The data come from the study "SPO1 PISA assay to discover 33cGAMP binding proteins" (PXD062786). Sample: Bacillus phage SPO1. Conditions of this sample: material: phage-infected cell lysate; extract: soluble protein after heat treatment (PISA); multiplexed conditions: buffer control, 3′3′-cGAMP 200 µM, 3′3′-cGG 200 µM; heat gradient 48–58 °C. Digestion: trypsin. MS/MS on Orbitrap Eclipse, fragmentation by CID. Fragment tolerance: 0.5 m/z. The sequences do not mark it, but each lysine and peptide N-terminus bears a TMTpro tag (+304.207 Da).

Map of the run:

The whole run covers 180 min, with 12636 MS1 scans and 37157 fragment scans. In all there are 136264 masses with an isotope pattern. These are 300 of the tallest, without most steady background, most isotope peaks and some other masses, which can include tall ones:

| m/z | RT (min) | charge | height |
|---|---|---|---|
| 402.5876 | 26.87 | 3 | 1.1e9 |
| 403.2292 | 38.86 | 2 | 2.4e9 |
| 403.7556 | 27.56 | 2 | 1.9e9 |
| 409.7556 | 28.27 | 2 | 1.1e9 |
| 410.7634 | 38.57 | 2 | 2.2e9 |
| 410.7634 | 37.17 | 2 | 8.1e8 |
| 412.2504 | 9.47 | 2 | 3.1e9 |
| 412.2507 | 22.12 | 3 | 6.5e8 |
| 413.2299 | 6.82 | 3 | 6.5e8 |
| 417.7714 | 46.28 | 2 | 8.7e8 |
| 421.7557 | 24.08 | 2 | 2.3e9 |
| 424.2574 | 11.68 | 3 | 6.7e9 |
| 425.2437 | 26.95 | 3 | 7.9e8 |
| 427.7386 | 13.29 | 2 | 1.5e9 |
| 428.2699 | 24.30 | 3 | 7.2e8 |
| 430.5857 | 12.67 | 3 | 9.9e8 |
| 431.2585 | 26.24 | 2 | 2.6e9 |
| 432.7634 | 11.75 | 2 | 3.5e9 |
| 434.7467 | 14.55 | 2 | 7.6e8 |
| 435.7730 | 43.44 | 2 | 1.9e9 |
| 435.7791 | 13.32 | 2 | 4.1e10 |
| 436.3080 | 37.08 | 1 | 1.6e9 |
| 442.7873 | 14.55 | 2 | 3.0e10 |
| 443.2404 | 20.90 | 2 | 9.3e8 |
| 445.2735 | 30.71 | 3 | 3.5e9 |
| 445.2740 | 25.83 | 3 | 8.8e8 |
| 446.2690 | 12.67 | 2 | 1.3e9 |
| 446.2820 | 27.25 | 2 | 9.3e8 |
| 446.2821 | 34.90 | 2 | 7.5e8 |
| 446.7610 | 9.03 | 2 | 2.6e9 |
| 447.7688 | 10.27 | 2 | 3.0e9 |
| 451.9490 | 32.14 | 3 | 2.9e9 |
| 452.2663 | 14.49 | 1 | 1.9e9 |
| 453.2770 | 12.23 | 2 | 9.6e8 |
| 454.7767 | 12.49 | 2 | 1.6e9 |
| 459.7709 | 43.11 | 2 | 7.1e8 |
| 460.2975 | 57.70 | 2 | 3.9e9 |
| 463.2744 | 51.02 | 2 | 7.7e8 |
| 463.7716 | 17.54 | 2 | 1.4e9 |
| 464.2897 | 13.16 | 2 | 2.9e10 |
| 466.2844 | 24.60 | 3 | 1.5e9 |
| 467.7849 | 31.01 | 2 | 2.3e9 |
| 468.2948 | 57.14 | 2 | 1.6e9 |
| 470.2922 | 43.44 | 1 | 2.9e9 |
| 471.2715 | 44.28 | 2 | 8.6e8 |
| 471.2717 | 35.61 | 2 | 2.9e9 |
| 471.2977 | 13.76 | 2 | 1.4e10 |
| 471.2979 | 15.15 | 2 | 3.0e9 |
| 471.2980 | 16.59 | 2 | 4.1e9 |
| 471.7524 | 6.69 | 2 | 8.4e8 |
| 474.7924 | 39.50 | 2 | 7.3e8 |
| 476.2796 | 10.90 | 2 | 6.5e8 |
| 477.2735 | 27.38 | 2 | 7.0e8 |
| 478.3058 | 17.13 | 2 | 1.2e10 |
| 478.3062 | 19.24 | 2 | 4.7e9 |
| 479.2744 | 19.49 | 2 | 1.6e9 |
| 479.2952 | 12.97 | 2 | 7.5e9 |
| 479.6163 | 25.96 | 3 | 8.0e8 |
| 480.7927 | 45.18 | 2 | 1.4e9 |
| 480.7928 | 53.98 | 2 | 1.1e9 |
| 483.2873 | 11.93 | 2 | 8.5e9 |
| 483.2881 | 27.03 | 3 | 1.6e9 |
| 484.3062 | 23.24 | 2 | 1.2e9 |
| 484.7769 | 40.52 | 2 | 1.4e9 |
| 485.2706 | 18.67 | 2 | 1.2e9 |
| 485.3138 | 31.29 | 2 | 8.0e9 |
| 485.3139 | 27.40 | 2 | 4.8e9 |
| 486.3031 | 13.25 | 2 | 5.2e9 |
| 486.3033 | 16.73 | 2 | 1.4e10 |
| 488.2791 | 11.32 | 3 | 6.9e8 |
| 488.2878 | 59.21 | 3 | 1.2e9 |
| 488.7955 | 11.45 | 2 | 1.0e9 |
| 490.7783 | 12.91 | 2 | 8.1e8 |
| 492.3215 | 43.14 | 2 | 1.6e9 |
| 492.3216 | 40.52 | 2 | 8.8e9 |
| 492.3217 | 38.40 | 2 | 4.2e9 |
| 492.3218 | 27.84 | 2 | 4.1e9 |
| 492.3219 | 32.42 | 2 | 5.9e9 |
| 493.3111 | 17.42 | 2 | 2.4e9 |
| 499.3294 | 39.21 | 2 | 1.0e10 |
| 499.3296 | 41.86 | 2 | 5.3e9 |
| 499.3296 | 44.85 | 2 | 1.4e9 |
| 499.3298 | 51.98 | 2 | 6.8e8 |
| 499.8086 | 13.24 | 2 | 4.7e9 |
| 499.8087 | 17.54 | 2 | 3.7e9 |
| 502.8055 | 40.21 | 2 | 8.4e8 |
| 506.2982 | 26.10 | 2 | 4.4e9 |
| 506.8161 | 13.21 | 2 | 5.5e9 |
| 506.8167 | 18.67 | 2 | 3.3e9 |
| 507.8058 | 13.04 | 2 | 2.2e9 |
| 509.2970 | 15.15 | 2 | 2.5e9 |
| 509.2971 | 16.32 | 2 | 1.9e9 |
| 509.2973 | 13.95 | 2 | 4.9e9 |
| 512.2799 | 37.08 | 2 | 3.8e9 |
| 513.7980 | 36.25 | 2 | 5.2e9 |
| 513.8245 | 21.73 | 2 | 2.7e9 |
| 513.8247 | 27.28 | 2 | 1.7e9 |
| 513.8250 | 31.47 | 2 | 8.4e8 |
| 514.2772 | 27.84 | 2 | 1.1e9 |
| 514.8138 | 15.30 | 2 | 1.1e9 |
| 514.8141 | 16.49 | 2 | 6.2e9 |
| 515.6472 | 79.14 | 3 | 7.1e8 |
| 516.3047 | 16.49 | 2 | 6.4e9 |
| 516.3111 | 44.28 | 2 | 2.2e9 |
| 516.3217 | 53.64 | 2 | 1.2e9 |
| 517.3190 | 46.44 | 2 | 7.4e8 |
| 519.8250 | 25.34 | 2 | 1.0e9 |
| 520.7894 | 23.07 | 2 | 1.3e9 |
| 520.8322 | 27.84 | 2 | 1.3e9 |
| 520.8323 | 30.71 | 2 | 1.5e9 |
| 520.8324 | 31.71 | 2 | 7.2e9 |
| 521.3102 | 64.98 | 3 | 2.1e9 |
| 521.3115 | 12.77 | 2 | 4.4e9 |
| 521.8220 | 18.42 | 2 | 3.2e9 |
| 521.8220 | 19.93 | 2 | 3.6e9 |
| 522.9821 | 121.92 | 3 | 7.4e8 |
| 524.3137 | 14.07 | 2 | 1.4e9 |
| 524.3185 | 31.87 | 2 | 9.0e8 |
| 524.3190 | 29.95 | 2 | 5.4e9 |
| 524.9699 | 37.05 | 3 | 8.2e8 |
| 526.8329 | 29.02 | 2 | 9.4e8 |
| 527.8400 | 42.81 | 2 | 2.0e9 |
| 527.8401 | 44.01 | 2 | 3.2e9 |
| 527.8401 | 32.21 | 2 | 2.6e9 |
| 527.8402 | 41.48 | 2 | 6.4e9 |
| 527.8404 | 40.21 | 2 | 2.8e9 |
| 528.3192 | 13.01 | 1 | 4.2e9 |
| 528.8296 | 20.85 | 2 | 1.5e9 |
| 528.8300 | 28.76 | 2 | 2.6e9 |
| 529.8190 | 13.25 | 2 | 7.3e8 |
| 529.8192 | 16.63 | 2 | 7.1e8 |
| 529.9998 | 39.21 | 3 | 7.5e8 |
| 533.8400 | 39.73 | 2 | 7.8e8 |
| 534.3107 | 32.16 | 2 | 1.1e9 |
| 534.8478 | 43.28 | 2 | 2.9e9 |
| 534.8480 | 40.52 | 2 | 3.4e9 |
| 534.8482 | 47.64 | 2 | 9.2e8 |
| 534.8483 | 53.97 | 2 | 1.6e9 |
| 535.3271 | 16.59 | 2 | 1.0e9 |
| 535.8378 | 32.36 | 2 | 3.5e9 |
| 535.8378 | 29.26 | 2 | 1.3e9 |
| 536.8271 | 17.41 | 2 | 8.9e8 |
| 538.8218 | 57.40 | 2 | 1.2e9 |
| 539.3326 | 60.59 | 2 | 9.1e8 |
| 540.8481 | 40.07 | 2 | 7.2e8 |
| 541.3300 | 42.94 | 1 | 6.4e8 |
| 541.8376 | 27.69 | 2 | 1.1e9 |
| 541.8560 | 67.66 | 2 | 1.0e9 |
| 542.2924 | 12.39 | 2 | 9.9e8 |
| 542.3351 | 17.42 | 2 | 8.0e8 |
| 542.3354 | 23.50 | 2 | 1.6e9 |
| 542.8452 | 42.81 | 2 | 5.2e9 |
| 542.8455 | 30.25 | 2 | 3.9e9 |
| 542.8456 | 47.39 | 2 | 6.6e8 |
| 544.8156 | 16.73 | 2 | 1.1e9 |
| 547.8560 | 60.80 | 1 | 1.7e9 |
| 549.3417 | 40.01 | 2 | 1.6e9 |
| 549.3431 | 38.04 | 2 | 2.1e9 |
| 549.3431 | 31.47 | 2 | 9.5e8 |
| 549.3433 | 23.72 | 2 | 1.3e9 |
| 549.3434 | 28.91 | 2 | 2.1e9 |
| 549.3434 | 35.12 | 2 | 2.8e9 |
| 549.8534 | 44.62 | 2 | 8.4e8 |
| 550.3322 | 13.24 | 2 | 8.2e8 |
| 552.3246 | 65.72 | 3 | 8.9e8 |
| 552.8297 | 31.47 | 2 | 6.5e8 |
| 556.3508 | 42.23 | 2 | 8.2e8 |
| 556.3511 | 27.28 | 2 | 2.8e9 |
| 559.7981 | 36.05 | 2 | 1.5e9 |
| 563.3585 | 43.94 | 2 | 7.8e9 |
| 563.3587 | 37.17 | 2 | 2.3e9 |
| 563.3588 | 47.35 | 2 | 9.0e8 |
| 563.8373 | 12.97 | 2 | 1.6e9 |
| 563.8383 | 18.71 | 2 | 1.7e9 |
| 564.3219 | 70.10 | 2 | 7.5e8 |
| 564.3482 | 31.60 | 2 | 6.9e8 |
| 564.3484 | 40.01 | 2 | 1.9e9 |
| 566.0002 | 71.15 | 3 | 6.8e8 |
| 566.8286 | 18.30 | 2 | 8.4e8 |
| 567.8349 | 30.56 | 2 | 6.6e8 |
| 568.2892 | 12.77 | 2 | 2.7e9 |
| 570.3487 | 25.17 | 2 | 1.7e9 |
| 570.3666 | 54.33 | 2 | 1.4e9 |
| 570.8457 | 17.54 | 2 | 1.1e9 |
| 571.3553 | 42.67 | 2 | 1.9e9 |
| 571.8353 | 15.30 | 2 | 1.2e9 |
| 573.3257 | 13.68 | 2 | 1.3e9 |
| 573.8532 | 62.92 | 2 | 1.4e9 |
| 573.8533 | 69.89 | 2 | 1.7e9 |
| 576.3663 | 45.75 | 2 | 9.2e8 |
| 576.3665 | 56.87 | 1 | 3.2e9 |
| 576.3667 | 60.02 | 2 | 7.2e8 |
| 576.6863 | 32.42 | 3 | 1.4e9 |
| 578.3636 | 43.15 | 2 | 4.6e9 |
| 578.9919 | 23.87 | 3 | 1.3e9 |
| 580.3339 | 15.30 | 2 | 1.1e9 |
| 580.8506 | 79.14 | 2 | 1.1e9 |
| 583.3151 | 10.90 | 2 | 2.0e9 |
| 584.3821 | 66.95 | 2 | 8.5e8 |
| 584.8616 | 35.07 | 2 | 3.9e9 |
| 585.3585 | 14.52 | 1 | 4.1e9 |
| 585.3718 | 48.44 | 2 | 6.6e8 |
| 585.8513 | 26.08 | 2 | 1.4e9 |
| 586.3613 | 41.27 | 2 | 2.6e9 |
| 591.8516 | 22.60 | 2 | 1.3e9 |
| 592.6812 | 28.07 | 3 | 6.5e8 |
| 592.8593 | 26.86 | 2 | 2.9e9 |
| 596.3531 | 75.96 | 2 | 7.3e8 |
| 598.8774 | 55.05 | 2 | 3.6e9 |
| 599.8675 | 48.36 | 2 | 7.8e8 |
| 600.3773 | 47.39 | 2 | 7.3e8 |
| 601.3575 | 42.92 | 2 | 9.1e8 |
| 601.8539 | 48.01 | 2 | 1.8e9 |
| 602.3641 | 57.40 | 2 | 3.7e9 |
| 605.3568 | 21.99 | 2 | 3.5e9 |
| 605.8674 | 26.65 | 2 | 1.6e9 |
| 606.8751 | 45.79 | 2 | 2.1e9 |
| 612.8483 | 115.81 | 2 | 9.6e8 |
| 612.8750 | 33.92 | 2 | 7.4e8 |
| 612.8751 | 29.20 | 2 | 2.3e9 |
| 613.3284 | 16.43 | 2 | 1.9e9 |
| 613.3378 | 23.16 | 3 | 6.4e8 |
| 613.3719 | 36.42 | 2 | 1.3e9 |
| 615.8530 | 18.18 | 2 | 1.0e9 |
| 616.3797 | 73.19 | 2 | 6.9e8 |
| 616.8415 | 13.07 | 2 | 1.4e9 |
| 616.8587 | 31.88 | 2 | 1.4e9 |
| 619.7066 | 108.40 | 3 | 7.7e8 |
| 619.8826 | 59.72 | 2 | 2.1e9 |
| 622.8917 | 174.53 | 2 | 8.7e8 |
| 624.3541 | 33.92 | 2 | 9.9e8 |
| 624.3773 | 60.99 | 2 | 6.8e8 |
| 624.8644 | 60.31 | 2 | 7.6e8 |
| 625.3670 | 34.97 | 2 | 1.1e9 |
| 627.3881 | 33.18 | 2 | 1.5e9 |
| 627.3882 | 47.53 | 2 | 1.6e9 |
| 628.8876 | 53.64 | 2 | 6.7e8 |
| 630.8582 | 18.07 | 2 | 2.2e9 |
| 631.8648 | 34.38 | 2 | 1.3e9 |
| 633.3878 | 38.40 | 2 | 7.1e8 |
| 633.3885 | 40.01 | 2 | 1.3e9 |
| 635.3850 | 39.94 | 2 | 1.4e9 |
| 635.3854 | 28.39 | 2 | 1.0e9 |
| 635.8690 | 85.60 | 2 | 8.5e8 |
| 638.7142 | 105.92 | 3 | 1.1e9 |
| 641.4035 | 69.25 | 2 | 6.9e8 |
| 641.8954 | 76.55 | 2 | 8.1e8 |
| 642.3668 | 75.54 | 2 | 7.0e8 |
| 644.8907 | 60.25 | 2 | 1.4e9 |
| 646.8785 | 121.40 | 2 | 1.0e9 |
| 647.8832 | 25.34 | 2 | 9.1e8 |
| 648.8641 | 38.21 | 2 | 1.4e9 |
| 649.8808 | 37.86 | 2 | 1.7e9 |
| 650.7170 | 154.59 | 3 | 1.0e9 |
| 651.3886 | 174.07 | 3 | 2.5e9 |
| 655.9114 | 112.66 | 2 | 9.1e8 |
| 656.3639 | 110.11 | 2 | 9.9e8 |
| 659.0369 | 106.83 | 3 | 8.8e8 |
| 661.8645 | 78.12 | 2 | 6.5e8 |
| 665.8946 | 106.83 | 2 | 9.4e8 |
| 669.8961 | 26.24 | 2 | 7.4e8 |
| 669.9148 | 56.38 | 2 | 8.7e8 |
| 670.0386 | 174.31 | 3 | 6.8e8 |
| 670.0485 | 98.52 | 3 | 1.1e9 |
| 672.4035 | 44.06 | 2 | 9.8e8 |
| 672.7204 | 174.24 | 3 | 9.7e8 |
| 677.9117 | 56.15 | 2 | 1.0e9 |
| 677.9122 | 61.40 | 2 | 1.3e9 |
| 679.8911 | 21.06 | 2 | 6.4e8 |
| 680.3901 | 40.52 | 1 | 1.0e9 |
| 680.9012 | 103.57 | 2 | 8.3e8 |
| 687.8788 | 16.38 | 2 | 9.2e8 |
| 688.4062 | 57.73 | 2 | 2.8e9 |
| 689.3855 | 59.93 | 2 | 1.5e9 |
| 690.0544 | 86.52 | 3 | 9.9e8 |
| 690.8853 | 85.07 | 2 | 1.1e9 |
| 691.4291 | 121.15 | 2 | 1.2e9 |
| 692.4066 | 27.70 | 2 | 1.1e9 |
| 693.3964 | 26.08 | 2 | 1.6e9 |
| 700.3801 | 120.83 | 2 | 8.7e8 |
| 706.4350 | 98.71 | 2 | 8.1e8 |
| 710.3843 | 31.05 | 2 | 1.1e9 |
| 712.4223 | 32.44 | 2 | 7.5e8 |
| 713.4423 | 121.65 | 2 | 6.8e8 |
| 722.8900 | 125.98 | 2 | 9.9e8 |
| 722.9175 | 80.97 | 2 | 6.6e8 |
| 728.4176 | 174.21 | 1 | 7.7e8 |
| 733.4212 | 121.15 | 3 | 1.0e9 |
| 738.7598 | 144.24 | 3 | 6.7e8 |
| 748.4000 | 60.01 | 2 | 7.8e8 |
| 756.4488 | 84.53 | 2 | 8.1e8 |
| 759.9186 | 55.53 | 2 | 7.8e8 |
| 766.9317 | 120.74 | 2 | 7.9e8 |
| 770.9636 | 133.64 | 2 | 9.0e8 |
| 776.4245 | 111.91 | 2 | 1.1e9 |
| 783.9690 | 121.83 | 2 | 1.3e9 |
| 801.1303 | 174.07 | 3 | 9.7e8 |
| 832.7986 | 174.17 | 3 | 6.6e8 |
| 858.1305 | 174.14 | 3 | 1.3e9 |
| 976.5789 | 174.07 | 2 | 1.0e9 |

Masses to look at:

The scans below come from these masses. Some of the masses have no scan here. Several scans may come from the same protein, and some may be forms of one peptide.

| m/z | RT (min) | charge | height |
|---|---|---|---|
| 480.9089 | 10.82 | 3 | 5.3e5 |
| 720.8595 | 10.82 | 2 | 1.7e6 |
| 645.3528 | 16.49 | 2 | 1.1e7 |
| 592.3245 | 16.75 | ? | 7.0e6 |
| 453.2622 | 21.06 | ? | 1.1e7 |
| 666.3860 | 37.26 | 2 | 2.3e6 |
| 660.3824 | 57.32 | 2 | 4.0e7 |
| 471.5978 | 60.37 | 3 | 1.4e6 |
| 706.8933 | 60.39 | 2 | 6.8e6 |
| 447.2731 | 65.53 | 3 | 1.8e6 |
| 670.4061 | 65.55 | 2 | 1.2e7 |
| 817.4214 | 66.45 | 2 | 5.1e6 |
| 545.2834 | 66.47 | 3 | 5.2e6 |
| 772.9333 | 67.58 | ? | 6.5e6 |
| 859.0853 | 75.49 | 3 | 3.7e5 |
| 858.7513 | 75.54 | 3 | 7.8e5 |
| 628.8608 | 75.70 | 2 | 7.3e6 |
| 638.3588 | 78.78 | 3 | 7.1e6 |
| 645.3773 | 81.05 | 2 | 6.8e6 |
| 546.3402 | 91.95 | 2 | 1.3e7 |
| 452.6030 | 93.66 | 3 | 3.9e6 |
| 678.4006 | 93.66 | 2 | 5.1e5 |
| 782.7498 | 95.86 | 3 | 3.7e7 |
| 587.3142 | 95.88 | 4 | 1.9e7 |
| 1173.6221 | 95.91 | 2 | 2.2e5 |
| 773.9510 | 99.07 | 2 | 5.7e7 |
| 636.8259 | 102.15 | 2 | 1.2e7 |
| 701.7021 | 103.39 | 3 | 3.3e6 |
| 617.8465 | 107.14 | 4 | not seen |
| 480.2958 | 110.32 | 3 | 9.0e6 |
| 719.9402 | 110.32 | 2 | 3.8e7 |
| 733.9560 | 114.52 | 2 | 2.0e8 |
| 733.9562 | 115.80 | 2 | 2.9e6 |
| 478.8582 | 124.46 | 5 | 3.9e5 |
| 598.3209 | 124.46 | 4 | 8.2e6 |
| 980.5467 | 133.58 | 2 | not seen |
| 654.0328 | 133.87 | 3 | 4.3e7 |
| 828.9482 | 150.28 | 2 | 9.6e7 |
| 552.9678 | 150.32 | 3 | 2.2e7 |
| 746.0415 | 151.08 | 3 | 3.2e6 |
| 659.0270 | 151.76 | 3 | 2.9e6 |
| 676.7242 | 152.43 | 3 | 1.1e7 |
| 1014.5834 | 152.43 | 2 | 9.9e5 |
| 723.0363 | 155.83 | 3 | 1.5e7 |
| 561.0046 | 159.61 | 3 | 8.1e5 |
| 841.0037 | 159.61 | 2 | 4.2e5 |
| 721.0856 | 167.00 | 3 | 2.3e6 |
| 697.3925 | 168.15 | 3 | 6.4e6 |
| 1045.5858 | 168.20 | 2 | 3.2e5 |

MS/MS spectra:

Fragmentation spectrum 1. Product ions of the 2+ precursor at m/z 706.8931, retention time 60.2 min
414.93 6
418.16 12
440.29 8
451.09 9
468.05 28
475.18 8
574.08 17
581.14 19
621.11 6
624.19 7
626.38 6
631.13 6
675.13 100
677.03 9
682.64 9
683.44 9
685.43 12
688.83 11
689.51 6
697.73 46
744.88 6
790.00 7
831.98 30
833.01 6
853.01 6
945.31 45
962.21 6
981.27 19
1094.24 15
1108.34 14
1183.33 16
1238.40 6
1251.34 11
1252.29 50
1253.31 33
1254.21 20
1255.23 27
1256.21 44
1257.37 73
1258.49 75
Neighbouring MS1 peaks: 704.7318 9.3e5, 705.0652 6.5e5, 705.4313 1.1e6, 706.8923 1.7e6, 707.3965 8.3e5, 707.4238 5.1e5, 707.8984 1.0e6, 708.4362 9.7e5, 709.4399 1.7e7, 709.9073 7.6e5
What each peak is: 631.13 [y_6], 945.31 [y_9], 468.05 [b_1], 581.14 [b_2], 981.27 [b_6], 1238.40 [b_9], 414.93 [y_4-NH3], 697.73 [parent-H2O++]
Assignment: YISNAQIGSR
Confidence: 0.99

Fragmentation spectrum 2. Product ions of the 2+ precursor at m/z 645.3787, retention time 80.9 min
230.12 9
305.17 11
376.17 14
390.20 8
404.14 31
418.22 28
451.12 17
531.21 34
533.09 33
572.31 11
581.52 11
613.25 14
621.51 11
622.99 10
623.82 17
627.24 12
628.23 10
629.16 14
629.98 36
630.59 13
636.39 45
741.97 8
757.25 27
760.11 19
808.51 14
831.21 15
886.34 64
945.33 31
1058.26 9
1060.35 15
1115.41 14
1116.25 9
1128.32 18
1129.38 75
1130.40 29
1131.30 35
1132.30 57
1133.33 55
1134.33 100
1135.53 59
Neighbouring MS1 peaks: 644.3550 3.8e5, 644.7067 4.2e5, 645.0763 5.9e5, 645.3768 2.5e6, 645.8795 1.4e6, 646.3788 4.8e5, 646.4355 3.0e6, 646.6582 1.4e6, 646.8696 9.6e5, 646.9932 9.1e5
What each peak is: 230.12 [y_5++], 757.25 [y_8], 886.34 [y_9], 404.14 [b_1], 533.09 [b_2], 831.21 [b_5], 945.33 [b_7], 1115.41 [b_9], 627.24 [y_7-NH3], 629.16 [b_3-NH3], 376.17 [a_1], 636.39 [parent-H2O++], 1116.25 [b_9 iso1]
Assignment: VEINAGGIGR
Confidence: 0.99

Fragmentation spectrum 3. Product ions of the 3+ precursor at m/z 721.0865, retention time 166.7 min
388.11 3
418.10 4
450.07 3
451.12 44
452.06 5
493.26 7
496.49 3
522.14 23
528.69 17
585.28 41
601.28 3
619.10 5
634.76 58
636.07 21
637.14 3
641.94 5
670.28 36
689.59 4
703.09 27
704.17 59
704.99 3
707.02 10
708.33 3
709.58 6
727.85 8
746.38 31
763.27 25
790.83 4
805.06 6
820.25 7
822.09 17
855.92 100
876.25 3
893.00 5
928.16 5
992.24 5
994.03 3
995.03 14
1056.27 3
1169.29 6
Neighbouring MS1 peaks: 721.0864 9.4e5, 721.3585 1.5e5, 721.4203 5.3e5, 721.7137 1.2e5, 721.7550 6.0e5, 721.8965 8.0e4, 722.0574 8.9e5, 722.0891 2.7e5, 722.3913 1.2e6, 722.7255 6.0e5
What each peak is: 451.12 [y_1], 522.14 [y_2], 636.07 [y_3], 707.02 [y_4], 822.09 [y_5], 992.24 [y_7], 496.49 [y_7++], 418.10 [b_1], 928.16 [b_7], 493.26 [b_8++], 1056.27 [b_9], 528.69 [b_9++], 1169.29 [b_10], 585.28 [b_10++], 634.76 [b_11++], 670.28 [b_12++], 727.85 [b_13++], 763.27 [b_14++], 820.25 [b_15++], 855.92 [b_16++], 619.10 [y_3-NH3], 805.06 [y_5-NH3], 876.25 [y_6-NH3], 452.06 [y_1 iso1], 637.14 [y_3 iso1]
Assignment: IEGGGPIGAIVADANAK
Confidence: 0.99

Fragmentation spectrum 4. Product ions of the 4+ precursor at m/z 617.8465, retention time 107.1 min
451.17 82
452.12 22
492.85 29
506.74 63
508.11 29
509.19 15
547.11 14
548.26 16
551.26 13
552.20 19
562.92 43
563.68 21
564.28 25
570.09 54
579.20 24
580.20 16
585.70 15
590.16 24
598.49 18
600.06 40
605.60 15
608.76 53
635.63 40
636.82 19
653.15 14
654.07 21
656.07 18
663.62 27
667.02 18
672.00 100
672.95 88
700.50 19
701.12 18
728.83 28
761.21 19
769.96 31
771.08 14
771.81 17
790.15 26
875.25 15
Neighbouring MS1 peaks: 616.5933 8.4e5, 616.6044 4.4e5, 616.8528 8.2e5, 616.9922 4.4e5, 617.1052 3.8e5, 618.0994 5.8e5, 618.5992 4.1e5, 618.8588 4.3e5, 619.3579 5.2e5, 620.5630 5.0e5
What each peak is: 451.17 [y_1], 564.28 [y_2], 728.83 [y_10++], 570.09 [y_12+++], 547.11 [b_2], 761.21 [b_4], 506.74 [b_6++], 875.25 [b_5 or b_13-H2O++], 452.12 [y_1 iso1]
Assignment: IEVDNHIAN(+0.98)QITNHIK
Confidence: 0.60
Alternative assignments: IEVDNHIANQITN(+0.98)HIK (0.25); IEVDNHIANQ(+0.98)ITNHIK (0.10)

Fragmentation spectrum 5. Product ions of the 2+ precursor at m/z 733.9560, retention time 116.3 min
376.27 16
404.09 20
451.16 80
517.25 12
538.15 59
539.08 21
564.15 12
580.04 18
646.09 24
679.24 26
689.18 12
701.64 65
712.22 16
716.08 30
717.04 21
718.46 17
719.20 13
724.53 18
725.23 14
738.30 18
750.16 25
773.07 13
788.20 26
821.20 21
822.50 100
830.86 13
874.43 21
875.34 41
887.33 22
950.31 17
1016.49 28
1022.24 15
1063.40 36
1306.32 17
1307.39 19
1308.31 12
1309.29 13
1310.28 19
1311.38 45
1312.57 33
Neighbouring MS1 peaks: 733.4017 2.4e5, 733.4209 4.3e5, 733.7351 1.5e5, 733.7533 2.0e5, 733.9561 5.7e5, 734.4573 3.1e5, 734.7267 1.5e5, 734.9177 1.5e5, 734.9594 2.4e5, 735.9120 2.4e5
What each peak is: 451.16 [y_1], 580.04 [y_2], 679.24 [y_3], 750.16 [y_4], 821.20 [y_5], 950.31 [y_6], 1063.40 [y_7], 404.09 [b_1], 517.25 [b_2], 646.09 [b_3], 788.20 [b_5], 887.33 [b_6], 1016.49 [b_7], 689.18 [a_4], 724.53 [parent-H2O++]
Assignment: VLEAAVEK
Confidence: 0.99

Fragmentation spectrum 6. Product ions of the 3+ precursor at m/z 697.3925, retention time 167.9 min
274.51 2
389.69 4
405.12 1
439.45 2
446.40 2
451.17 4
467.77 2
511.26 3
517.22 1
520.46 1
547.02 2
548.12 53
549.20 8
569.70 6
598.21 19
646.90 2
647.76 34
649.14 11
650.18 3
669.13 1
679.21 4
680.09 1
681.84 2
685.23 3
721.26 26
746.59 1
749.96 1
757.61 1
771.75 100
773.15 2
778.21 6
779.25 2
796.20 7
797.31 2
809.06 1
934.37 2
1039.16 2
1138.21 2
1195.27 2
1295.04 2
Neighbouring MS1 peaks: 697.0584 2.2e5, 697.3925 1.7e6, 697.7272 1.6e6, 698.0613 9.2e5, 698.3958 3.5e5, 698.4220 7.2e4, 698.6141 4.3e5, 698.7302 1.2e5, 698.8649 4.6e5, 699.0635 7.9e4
What each peak is: 451.17 [y_1], 548.12 [y_2], 649.14 [y_3], 796.20 [y_4], 1039.16 [b_6], 569.70 [b_7++], 1195.27 [b_8], 598.21 [b_8++], 647.76 [b_9++], 721.26 [b_10++], 771.75 [b_11++], 778.21 [y_4-H2O], 467.77 [y_6-H2O++], 511.26 [b_6-H2O++], 549.20 [y_2 iso1], 650.18 [y_3 iso1], 779.25 [y_4-H2O iso1], 797.31 [y_4 iso1]
Assignment: EFEVTEVGVFTPK
Confidence: 0.99

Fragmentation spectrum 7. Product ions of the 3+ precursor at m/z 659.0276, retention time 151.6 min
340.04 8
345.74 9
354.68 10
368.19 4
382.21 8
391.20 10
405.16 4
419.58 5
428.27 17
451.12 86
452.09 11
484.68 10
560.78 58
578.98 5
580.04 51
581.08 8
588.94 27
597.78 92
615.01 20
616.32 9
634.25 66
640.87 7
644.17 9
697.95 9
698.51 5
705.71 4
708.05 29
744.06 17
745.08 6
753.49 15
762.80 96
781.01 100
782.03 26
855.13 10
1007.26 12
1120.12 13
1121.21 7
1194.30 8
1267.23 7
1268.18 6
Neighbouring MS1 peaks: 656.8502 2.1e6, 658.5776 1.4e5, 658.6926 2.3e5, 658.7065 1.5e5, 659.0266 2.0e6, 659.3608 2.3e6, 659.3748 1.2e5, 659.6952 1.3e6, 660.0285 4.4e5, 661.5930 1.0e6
What each peak is: 451.12 [y_1], 580.04 [y_2], 708.05 [y_3], 354.68 [y_3++], 855.13 [y_4], 428.27 [y_4++], 484.68 [y_5++], 1194.30 [y_7], 597.78 [y_7++], 781.01 [b_4], 1007.26 [b_6], 1120.12 [b_7], 560.78 [b_7++], 1267.23 [b_8], 634.25 [b_8++], 697.95 [b_9++], 762.80 [b_10++], 753.49 [b_10-H2O++], 452.09 [y_1 iso1], 581.08 [y_2 iso1], 782.03 [b_4 iso1], 1121.21 [b_7 iso1], 1268.18 [b_8 iso1]
Assignment: DM(+15.99)TIPELFQEK
Confidence: 0.99

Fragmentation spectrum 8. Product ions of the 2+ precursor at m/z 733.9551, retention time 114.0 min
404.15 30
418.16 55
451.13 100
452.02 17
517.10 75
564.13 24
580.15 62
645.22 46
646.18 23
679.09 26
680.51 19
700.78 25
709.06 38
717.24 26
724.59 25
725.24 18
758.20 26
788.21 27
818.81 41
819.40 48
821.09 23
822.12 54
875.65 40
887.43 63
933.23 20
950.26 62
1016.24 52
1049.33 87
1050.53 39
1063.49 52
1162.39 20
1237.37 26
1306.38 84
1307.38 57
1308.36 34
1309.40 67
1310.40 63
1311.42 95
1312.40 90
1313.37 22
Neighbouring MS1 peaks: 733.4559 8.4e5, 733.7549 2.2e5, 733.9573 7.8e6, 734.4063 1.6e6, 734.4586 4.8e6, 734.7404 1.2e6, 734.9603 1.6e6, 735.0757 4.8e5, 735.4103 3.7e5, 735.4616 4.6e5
What each peak is: 451.13 [y_1], 580.15 [y_2], 709.06 [y_3], 822.12 [y_4], 950.26 [y_5], 1049.33 [y_6], 418.16 [b_1], 517.10 [b_2], 645.22 [b_3], 758.20 [b_4], 887.43 [b_5], 1016.24 [b_6], 933.23 [y_5-NH3], 724.59 [parent-H2O++], 452.02 [y_1 iso1], 646.18 [b_3 iso1]
Assignment: LVQLEEK
Confidence: 0.75
Alternative assignments: VLEAAVEK (0.10)

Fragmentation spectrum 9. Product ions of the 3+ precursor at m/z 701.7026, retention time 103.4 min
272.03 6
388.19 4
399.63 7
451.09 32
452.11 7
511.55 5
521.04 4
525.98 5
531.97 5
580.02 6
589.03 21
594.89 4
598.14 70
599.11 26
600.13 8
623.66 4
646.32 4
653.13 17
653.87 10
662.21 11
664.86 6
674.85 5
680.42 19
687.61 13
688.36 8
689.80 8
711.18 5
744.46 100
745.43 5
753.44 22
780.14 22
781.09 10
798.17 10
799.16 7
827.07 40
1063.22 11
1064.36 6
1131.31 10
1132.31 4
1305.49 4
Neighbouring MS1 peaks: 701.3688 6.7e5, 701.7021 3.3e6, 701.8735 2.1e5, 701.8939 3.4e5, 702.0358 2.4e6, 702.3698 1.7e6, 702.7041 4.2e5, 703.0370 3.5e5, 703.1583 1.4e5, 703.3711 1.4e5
What each peak is: 451.09 [y_1], 598.14 [y_2], 798.17 [y_4], 399.63 [y_4++], 662.21 [y_9++], 780.14 [b_5], 1063.22 [b_8], 531.97 [b_8++], 589.03 [b_9++], 1305.49 [b_10], 753.44 [b_12++], 827.07 [b_13++], 687.61 [b_11-H2O++], 744.46 [b_12-H2O++], 653.13 [b_10++ or y_9-H2O++], 599.11 [y_2 iso1], 781.09 [b_5 iso1], 799.16 [y_4 iso1], 1064.36 [b_8 iso1]
Assignment: M(+15.99)AAADPGELESIM(+15.99)K
Confidence: 0.99

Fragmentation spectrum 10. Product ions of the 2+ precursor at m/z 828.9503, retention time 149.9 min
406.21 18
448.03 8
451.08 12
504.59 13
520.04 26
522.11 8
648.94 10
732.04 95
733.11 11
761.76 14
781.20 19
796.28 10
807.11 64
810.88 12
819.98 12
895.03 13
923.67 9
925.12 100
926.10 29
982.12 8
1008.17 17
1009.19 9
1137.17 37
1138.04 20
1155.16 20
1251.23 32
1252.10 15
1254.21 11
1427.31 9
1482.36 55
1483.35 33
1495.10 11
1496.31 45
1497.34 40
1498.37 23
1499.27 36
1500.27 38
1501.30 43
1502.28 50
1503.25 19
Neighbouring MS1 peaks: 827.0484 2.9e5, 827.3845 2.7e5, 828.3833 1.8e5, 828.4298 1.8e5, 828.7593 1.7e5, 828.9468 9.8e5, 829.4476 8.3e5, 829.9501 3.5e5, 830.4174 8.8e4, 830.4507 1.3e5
What each peak is: 648.94 [y_5], 925.12 [y_7], 1137.17 [y_9], 1251.23 [y_10], 520.04 [b_2], 732.04 [b_4], 895.03 [b_5], 1008.17 [b_6], 1155.16 [b_7], 1254.21 [b_8], 1482.36 [b_10], 733.11 [b_4 iso1], 926.10 [y_7 iso1], 1009.19 [b_6 iso1], 1138.04 [y_9 iso1], 1252.10 [y_10 iso1], 1483.35 [b_10 iso1]
Assignment: TNPDYLFVIDR
Confidence: 0.99

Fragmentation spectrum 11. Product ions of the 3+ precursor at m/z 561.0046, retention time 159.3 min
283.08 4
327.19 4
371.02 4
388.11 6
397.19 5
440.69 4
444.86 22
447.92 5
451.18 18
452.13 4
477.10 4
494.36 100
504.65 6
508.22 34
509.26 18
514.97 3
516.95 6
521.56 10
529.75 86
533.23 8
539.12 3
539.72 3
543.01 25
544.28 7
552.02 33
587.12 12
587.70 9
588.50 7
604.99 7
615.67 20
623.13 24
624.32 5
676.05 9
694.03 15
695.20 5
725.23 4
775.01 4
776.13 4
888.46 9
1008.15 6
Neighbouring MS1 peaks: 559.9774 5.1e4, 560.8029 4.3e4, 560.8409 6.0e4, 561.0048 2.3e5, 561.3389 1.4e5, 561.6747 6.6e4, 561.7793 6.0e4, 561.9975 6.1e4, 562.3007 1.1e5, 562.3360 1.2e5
What each peak is: 451.18 [y_1], 508.22 [y_2], 623.13 [y_3], 397.19 [y_5++], 533.23 [b_2], 888.46 [b_5], 494.36 [b_6++], 529.75 [b_7++], 587.12 [b_8++], 444.86 [b_5++ or y_6-H2O++], 452.13 [y_1 iso1]
Assignment: EVLELVADGK
Confidence: 0.99

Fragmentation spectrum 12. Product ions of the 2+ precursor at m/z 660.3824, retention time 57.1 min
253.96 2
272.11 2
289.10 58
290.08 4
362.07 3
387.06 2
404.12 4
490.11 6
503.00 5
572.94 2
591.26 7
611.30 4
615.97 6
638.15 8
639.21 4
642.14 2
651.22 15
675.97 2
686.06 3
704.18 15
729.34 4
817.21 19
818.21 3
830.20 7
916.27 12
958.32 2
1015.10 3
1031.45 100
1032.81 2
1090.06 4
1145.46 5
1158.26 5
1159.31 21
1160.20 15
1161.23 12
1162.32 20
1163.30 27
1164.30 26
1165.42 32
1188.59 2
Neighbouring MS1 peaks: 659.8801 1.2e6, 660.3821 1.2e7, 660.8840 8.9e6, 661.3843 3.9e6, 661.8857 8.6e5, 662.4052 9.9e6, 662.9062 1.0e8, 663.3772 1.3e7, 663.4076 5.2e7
What each peak is: 289.10 [y_3], 404.12 [y_4], 503.00 [y_5], 615.97 [y_6], 729.34 [y_7], 830.20 [y_8], 958.32 [y_9], 362.07 [b_1], 490.11 [b_2], 591.26 [b_3], 704.18 [b_4], 817.21 [b_5], 916.27 [b_6], 1031.45 [b_7], 1145.46 [b_9], 272.11 [y_3-NH3], 387.06 [y_4-NH3], 686.06 [b_4-H2O], 651.22 [parent-H2O++], 818.21 [b_5 iso1]
Assignment: GQTIIVDGGR
Confidence: 0.99

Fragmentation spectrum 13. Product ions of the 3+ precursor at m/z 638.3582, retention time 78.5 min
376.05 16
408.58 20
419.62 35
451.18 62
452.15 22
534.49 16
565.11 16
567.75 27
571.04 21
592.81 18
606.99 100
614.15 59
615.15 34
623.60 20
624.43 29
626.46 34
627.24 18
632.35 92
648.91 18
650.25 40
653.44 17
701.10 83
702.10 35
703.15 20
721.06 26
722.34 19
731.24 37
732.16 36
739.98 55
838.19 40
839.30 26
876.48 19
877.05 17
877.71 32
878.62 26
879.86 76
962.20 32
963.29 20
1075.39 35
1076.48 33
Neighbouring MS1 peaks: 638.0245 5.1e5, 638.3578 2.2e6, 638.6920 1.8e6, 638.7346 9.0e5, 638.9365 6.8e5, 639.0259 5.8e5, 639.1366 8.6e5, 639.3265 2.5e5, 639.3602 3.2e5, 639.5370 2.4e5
What each peak is: 451.18 [y_1], 614.15 [y_2], 701.10 [y_3], 838.19 [y_4], 419.62 [y_4++], 739.98 [y_10++], 721.06 [b_4], 962.20 [b_6], 1075.39 [b_7], 606.99 [b_8++], 650.25 [b_9++], 408.58 [b_5-H2O++], 632.35 [parent-H2O+++], 452.15 [y_1 iso1], 702.10 [y_3 iso1], 839.30 [y_4 iso1], 963.29 [b_6 iso1]
Assignment: EGETIQIHSYK
Confidence: 0.99

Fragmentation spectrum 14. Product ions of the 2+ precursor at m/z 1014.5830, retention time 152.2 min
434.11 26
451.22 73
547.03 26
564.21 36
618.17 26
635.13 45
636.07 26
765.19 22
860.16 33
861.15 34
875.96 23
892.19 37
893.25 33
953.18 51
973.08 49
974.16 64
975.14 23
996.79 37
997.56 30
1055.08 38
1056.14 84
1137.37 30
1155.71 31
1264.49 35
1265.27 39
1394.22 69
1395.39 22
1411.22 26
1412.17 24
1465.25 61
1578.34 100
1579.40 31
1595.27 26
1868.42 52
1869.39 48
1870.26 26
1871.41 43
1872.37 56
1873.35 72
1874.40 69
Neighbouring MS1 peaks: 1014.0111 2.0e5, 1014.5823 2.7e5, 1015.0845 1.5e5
What each peak is: 451.22 [y_1], 564.21 [y_2], 635.13 [y_3], 892.19 [y_5], 434.11 [b_1], 547.03 [b_2], 618.17 [b_3], 860.16 [b_5], 1264.49 [b_8]
Assignment: ELANQIYQEALK
Confidence: 0.99

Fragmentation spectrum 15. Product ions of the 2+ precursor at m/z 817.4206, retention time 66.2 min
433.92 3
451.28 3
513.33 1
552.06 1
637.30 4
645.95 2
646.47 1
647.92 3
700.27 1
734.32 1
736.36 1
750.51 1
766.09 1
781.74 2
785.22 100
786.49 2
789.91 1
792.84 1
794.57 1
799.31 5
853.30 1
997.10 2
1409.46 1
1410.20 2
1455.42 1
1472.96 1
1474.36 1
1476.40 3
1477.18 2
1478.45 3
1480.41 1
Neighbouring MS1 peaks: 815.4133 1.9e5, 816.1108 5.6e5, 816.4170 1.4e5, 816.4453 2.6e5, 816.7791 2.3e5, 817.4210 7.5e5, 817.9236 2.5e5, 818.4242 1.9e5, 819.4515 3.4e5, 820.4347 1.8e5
What each peak is: 451.28 [y_1], 637.30 [y_2], 433.92 [b_1]
Assignment: EAEM(+15.99)SEWK
Confidence: 0.90

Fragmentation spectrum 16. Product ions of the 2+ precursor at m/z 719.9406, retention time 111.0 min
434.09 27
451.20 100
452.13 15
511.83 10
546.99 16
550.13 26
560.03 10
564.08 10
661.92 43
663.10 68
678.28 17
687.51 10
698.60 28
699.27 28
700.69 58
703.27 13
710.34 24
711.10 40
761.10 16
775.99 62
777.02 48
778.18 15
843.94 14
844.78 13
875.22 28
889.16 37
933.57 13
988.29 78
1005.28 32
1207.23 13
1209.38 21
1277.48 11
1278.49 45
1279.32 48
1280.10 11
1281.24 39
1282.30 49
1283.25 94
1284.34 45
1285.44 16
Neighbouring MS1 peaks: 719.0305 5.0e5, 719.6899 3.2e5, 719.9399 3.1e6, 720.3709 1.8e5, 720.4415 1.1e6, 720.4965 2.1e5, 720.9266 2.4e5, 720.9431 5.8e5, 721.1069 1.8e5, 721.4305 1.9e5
What each peak is: 451.20 [y_1], 564.08 [y_2], 678.28 [y_3], 1005.28 [y_6], 434.09 [b_1], 546.99 [b_2], 661.92 [b_3], 761.10 [b_4], 875.22 [b_5], 988.29 [b_6], 711.10 [parent-H2O++], 452.13 [y_1 iso1]
Assignment: ELDVNIK
Confidence: 0.98

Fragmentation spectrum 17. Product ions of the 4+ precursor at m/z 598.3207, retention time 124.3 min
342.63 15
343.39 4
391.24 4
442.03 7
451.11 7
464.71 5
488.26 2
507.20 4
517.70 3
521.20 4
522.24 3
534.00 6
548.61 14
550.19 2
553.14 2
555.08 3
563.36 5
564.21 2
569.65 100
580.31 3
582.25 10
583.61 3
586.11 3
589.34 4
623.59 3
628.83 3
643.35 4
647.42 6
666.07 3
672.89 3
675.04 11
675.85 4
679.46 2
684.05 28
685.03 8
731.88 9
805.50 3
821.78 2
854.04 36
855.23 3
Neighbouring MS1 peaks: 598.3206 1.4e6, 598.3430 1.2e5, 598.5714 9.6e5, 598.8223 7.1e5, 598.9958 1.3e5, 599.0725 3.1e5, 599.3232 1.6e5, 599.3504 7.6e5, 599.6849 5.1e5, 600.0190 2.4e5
What each peak is: 451.11 [y_1], 553.14 [y_7++], 675.04 [y_9++], 731.88 [y_10++], 854.04 [y_12++], 569.65 [y_12+++], 442.03 [b_1], 555.08 [b_2], 684.05 [b_3], 342.63 [b_3++], 685.03 [b_3 iso1]
Assignment: HIEPFIEDAVAEM(+15.99)HK
Confidence: 0.99

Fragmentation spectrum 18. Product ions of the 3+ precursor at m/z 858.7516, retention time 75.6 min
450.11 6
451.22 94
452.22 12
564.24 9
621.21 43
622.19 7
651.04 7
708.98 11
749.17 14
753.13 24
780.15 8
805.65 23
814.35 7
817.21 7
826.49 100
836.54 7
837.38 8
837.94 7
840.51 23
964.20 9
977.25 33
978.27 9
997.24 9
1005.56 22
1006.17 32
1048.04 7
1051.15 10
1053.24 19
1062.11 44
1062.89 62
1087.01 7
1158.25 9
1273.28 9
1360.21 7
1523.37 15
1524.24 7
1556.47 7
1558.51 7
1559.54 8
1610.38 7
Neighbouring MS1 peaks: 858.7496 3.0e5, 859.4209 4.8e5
What each peak is: 451.22 [y_1], 564.24 [y_2], 621.21 [y_3], 749.17 [y_4], 964.20 [y_6], 1051.15 [y_7], 651.04 [y_9++], 708.98 [b_4], 780.15 [b_5], 837.38 [b_6], 1087.01 [b_8], 1158.25 [b_9], 1273.28 [b_10], 1360.21 [b_11], 1523.37 [b_12], 1610.38 [b_13], 805.65 [b_13++], 977.25 [b_16++], 1006.17 [b_17++], 1062.89 [b_18++], 753.13 [b_12-H2O++], 1053.24 [b_18-H2O++], 840.51 [b_14-H2O++ or b_14-NH3++], 997.24 [b_17-H2O++ or b_17-NH3++], 452.22 [y_1 iso1], 622.19 [y_3 iso1], 1524.24 [b_12 iso1]
Assignment: SDSDAGSYADSYSSQQGIK
Confidence: 0.99

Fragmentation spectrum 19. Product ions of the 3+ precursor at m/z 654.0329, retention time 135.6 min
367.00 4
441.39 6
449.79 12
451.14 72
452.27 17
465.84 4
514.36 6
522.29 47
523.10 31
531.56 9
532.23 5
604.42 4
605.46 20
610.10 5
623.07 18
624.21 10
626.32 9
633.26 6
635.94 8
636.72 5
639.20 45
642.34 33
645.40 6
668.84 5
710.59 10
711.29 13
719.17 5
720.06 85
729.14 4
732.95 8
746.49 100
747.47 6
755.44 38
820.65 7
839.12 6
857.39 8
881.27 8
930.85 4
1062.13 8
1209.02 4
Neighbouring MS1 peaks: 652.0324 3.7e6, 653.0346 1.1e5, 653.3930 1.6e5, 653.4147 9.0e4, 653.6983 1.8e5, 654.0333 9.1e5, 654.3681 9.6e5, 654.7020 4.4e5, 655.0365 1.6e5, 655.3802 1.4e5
What each peak is: 451.14 [y_1], 522.29 [y_2], 623.07 [y_3], 449.79 [y_5++], 1062.13 [b_7], 531.56 [b_7++], 720.06 [b_10++], 755.44 [b_11++], 881.27 [y_5-NH3], 719.17 [y_10-H2O++], 710.59 [b_10-H2O++], 746.49 [b_11-H2O++], 452.27 [y_1 iso1]
Assignment: AEVEESIFQTAK
Confidence: 0.99

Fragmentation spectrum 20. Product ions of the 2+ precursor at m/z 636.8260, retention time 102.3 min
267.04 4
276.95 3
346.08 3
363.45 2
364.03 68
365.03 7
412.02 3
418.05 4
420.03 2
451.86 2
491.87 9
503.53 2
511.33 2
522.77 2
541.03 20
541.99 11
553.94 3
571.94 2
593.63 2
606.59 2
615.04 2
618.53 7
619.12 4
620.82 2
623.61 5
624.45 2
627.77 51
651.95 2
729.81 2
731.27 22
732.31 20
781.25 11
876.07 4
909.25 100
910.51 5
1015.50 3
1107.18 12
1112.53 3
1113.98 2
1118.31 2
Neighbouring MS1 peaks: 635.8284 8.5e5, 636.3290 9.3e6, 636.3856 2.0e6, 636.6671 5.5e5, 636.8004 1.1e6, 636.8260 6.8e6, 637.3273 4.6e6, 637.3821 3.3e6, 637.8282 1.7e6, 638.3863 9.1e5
What each peak is: 267.04 [y_2], 364.03 [y_3], 491.87 [y_4], 418.05 [b_1], 781.25 [b_4], 909.25 [b_5], 1107.18 [b_7], 627.77 [parent-H2O++], 365.03 [y_3 iso1]
Assignment: LSFEQPTM(+15.99)
Confidence: 0.99

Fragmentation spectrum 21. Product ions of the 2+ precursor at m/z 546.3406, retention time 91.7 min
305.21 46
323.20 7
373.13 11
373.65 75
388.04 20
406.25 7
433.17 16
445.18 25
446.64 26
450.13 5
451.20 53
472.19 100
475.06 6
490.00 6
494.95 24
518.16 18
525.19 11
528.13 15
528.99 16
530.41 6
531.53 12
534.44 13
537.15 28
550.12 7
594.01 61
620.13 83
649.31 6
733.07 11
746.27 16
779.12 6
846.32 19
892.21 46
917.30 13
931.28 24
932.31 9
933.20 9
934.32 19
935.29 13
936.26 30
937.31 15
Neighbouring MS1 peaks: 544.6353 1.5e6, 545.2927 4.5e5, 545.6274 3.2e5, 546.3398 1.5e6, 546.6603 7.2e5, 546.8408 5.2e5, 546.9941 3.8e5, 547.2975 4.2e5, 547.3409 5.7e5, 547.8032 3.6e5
What each peak is: 472.19 [y_4], 406.25 [b_1], 620.13 [b_3], 733.07 [b_4], 846.32 [b_5], 917.30 [b_6], 537.15 [parent-H2O++]
Assignment: TVDLLAR
Confidence: 0.95

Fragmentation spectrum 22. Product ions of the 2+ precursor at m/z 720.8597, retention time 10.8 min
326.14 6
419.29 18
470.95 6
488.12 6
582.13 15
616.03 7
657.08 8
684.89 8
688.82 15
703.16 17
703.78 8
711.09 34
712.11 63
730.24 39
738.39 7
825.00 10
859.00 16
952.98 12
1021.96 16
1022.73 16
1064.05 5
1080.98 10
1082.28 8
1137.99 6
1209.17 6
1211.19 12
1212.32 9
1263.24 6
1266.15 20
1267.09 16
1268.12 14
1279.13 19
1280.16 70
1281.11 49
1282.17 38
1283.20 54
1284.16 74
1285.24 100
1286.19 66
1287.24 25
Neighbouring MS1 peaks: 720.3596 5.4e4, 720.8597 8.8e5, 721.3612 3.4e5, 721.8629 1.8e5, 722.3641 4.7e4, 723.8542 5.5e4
What each peak is: 488.12 [y_4], 616.03 [y_5], 730.24 [y_6], 859.00 [y_7], 419.29 [b_1], 582.13 [b_2], 711.09 [b_3], 825.00 [b_4], 470.95 [y_4-NH3], 712.11 [parent-H2O++]
Assignment: NYENQQGQR
Confidence: 0.99

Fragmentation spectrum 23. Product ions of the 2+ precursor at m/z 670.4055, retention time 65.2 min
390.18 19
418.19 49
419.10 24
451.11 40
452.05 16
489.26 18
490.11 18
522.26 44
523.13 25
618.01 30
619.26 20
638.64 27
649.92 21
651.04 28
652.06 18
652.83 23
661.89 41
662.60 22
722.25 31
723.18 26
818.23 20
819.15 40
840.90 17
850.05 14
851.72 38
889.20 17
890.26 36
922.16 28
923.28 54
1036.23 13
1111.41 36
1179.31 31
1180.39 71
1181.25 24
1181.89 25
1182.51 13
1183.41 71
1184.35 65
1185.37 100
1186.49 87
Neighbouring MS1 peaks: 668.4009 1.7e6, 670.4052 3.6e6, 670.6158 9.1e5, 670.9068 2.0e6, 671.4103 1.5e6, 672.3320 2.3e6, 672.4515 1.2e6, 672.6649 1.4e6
What each peak is: 451.11 [y_1], 522.26 [y_2], 651.04 [y_3], 722.25 [y_4], 922.16 [y_6], 418.19 [b_1], 489.26 [b_2], 618.01 [b_3], 818.23 [b_5], 889.20 [b_6], 390.18 [a_1], 452.05 [y_1 iso1]
Assignment: LAEAEAK
Confidence: 0.99

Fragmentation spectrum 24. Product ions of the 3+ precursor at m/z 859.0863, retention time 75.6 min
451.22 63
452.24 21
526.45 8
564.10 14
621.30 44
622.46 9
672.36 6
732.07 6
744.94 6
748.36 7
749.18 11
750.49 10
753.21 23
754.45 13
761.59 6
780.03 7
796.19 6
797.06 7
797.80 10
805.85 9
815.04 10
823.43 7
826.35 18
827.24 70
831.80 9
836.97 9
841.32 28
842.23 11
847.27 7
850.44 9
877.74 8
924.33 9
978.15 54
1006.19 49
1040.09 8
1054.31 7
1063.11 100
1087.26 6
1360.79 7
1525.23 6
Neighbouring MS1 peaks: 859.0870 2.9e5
What each peak is: 451.22 [y_1], 564.10 [y_2], 621.30 [y_3], 749.18 [y_4], 526.45 [y_7++], 826.35 [y_12++], 780.03 [b_5], 836.97 [b_6], 924.33 [b_7], 1087.26 [b_8], 805.85 [b_13++], 1006.19 [b_17++], 753.21 [b_12-H2O++], 452.24 [y_1 iso1], 622.46 [y_3 iso1]
Assignment: SDSDAGSYADSYSSQQGIK selected as M+1
Confidence: 0.75
Alternative assignments: SDSDAGSYADSYSSQQ(+0.98)GIK (0.20)

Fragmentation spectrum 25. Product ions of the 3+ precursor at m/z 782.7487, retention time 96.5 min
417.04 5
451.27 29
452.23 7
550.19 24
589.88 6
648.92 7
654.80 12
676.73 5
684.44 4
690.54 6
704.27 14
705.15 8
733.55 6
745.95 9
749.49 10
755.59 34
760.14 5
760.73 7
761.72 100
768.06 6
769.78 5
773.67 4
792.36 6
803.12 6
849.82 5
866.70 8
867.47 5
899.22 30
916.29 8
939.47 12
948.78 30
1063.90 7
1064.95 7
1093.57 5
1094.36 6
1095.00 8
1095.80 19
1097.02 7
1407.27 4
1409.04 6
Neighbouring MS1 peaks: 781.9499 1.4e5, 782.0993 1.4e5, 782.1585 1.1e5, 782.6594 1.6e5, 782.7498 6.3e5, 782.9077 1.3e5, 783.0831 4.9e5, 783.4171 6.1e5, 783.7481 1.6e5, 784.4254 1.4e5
What each peak is: 451.27 [y_1], 550.19 [y_2], 792.36 [y_4], 939.47 [y_5], 648.92 [y_8++], 684.44 [y_9++], 654.80 [b_8++], 704.27 [b_9++], 899.22 [b_12++], 948.78 [b_13++], 452.23 [y_1 iso1]
Assignment: RQENFAEEVM(+15.99)NQVK
Confidence: 0.99

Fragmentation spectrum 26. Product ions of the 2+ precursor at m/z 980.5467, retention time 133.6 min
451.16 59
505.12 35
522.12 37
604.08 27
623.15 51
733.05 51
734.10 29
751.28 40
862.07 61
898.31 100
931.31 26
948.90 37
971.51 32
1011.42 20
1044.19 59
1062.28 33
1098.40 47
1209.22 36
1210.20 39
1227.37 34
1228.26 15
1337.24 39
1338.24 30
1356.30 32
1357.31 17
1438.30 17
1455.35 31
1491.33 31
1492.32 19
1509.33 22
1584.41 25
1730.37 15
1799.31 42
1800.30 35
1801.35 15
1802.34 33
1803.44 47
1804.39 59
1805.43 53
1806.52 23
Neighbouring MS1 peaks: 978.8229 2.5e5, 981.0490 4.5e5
Same neutral mass as scan 19, in a different charge state, but 2 min earlier. Shared peaks include that scan's b_7, y_1, y_2 and y_3.
What each peak is: 451.16 [y_1], 522.12 [y_2], 623.15 [y_3], 751.28 [y_4], 898.31 [y_5], 1011.42 [y_6], 1098.40 [y_7], 1227.37 [y_8], 1356.30 [y_9], 1455.35 [y_10], 1584.41 [y_11], 505.12 [b_2], 604.08 [b_3], 733.05 [b_4], 862.07 [b_5], 1062.28 [b_7], 1209.22 [b_8], 1337.24 [b_9], 1438.30 [b_10], 1509.33 [b_11], 931.31 [b_6-H2O], 971.51 [parent-H2O++], 734.10 [b_4 iso1], 1228.26 [y_8 iso1], 1338.24 [b_9 iso1], 1357.31 [y_9 iso1]
Assignment: AEVEESIFQTAK
Confidence: 0.99

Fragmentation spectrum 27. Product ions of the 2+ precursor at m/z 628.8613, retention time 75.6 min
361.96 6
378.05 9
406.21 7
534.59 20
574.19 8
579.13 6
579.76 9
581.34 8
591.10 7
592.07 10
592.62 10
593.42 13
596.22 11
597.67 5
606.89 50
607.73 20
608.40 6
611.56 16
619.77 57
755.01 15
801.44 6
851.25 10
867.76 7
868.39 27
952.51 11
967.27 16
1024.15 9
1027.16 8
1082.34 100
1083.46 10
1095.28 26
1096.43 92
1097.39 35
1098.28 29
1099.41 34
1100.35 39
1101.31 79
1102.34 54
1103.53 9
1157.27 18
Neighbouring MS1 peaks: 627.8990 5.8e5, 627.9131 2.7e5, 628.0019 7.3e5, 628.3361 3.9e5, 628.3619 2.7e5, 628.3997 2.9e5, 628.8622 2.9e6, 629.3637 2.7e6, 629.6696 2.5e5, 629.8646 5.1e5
What each peak is: 851.25 [y_7], 406.21 [b_1], 592.07 [b_3], 755.01 [b_4], 868.39 [b_5], 967.27 [b_6], 1082.34 [b_7], 574.19 [b_3-H2O], 378.05 [a_1], 619.77 [parent-H2O++], 1083.46 [b_7 iso1]
Assignment: TSVYLVDR
Confidence: 0.98

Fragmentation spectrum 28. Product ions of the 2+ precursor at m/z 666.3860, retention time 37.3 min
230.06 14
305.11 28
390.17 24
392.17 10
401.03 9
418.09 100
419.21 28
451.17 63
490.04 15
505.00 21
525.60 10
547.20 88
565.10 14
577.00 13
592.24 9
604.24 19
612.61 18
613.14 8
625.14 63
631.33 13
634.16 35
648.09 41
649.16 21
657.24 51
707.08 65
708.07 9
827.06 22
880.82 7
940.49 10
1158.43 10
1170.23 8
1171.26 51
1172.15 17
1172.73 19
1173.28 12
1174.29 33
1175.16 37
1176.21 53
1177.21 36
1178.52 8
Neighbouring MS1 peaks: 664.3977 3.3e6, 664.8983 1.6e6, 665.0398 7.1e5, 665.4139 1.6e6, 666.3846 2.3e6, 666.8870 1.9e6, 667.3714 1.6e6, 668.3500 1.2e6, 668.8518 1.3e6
What each peak is: 451.17 [y_1], 625.14 [y_3], 827.06 [y_5], 940.49 [y_6], 392.17 [b_1], 505.00 [b_2], 592.24 [b_3], 707.08 [b_4], 657.24 [parent-H2O++], 708.07 [b_4 iso1]
Assignment: SLSDSSK
Confidence: 0.98

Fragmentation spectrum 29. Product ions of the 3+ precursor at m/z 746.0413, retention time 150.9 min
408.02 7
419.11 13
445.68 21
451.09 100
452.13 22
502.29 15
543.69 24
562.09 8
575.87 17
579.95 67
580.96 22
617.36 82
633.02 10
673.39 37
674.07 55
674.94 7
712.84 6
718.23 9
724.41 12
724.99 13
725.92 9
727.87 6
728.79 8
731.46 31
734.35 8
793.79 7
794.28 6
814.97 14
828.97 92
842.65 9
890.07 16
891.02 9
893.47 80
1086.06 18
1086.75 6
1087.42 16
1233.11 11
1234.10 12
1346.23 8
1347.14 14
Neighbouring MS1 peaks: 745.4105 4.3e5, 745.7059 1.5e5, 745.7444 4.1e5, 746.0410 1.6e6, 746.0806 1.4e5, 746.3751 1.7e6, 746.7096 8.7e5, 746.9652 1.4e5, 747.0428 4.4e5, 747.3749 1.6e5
What each peak is: 451.09 [y_1], 579.95 [y_2], 890.07 [y_4], 445.68 [y_4++], 502.29 [y_5++], 575.87 [y_6++], 419.11 [b_1], 794.28 [b_4], 1086.06 [b_6], 543.69 [b_6++], 1233.11 [b_7], 617.36 [b_7++], 1346.23 [b_8], 674.07 [b_8++], 828.97 [b_10++], 893.47 [b_11++], 562.09 [y_2-H2O], 724.99 [y_3-H2O], 452.13 [y_1 iso1], 580.96 [y_2 iso1], 891.02 [y_4 iso1]
Assignment: NPYDYEFLM(+15.99)YEK
Confidence: 0.99

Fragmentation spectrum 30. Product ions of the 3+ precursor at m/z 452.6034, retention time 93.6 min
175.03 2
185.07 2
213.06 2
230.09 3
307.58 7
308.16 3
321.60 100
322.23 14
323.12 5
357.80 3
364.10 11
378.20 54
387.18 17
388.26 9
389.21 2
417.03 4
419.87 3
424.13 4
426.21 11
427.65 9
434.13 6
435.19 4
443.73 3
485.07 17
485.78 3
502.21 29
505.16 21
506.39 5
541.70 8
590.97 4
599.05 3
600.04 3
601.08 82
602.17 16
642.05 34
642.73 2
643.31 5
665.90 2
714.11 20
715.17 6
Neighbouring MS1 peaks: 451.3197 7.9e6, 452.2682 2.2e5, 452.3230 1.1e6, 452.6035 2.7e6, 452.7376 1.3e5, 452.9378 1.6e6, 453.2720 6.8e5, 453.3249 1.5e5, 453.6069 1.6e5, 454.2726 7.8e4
What each peak is: 175.03 [y_1], 387.18 [y_3], 502.21 [y_4], 601.08 [y_5], 714.11 [y_6], 357.80 [y_6++], 426.21 [y_7++], 505.16 [b_2], 642.05 [b_3], 321.60 [b_3++], 378.20 [b_4++], 427.65 [b_5++], 541.70 [b_7++], 485.07 [b_6++ or y_4-NH3], 602.17 [y_5 iso1], 715.17 [y_6 iso1]
Assignment: AEHIVDLVR
Confidence: 0.99

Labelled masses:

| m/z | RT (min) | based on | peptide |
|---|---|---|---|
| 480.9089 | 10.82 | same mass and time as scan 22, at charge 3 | NYENQQGQR |
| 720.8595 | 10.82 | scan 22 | NYENQQGQR |
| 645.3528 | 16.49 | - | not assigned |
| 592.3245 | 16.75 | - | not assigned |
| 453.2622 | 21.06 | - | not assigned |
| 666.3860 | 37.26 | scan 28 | SLSDSSK |
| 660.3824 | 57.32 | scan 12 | GQTIIVDGGR |
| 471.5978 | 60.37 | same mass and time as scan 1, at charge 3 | YISNAQIGSR |
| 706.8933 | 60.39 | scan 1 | YISNAQIGSR |
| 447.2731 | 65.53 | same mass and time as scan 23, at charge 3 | LAEAEAK |
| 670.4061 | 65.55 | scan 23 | LAEAEAK |
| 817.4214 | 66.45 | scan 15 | EAEM(+15.99)SEWK |
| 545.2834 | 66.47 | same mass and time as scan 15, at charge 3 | EAEM(+15.99)SEWK |
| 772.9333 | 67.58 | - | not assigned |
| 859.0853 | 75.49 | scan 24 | SDSDAGSYADSYSSQQGIK selected as M+1 (uncertain) |
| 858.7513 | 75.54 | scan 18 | SDSDAGSYADSYSSQQGIK |
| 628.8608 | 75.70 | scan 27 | TSVYLVDR |
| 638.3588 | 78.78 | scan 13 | EGETIQIHSYK |
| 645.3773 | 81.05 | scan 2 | VEINAGGIGR |
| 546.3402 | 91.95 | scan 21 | TVDLLAR |
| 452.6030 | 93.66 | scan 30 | AEHIVDLVR |
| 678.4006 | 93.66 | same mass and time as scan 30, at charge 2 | AEHIVDLVR |
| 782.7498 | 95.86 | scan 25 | RQENFAEEVM(+15.99)NQVK |
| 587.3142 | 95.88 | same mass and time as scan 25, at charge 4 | RQENFAEEVM(+15.99)NQVK |
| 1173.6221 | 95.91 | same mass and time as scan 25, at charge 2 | RQENFAEEVM(+15.99)NQVK |
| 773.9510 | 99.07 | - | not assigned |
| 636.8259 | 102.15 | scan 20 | LSFEQPTM(+15.99) |
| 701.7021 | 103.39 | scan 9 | M(+15.99)AAADPGELESIM(+15.99)K |
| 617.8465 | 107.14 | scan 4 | IEVDNHIAN(+0.98)QITNHIK (site uncertain) |
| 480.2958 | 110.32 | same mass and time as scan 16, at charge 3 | ELDVNIK |
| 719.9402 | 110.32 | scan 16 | ELDVNIK |
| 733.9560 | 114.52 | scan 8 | LVQLEEK (uncertain) |
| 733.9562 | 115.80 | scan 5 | VLEAAVEK |
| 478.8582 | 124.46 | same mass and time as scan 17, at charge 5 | HIEPFIEDAVAEM(+15.99)HK |
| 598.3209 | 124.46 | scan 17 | HIEPFIEDAVAEM(+15.99)HK |
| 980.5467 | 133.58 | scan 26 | AEVEESIFQTAK |
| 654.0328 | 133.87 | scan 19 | AEVEESIFQTAK |
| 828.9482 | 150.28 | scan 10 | TNPDYLFVIDR |
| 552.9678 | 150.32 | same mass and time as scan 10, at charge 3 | TNPDYLFVIDR |
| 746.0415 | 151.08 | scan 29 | NPYDYEFLM(+15.99)YEK |
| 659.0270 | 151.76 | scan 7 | DM(+15.99)TIPELFQEK |
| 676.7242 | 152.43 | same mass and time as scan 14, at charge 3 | ELANQIYQEALK |
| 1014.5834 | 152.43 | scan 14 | ELANQIYQEALK |
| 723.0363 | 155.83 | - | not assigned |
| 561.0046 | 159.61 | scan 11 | EVLELVADGK |
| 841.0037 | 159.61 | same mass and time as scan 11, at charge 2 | EVLELVADGK |
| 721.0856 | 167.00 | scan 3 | IEGGGPIGAIVADANAK |
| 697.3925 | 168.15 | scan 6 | EFEVTEVGVFTPK |
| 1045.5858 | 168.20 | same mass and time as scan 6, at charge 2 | EFEVTEVGVFTPK |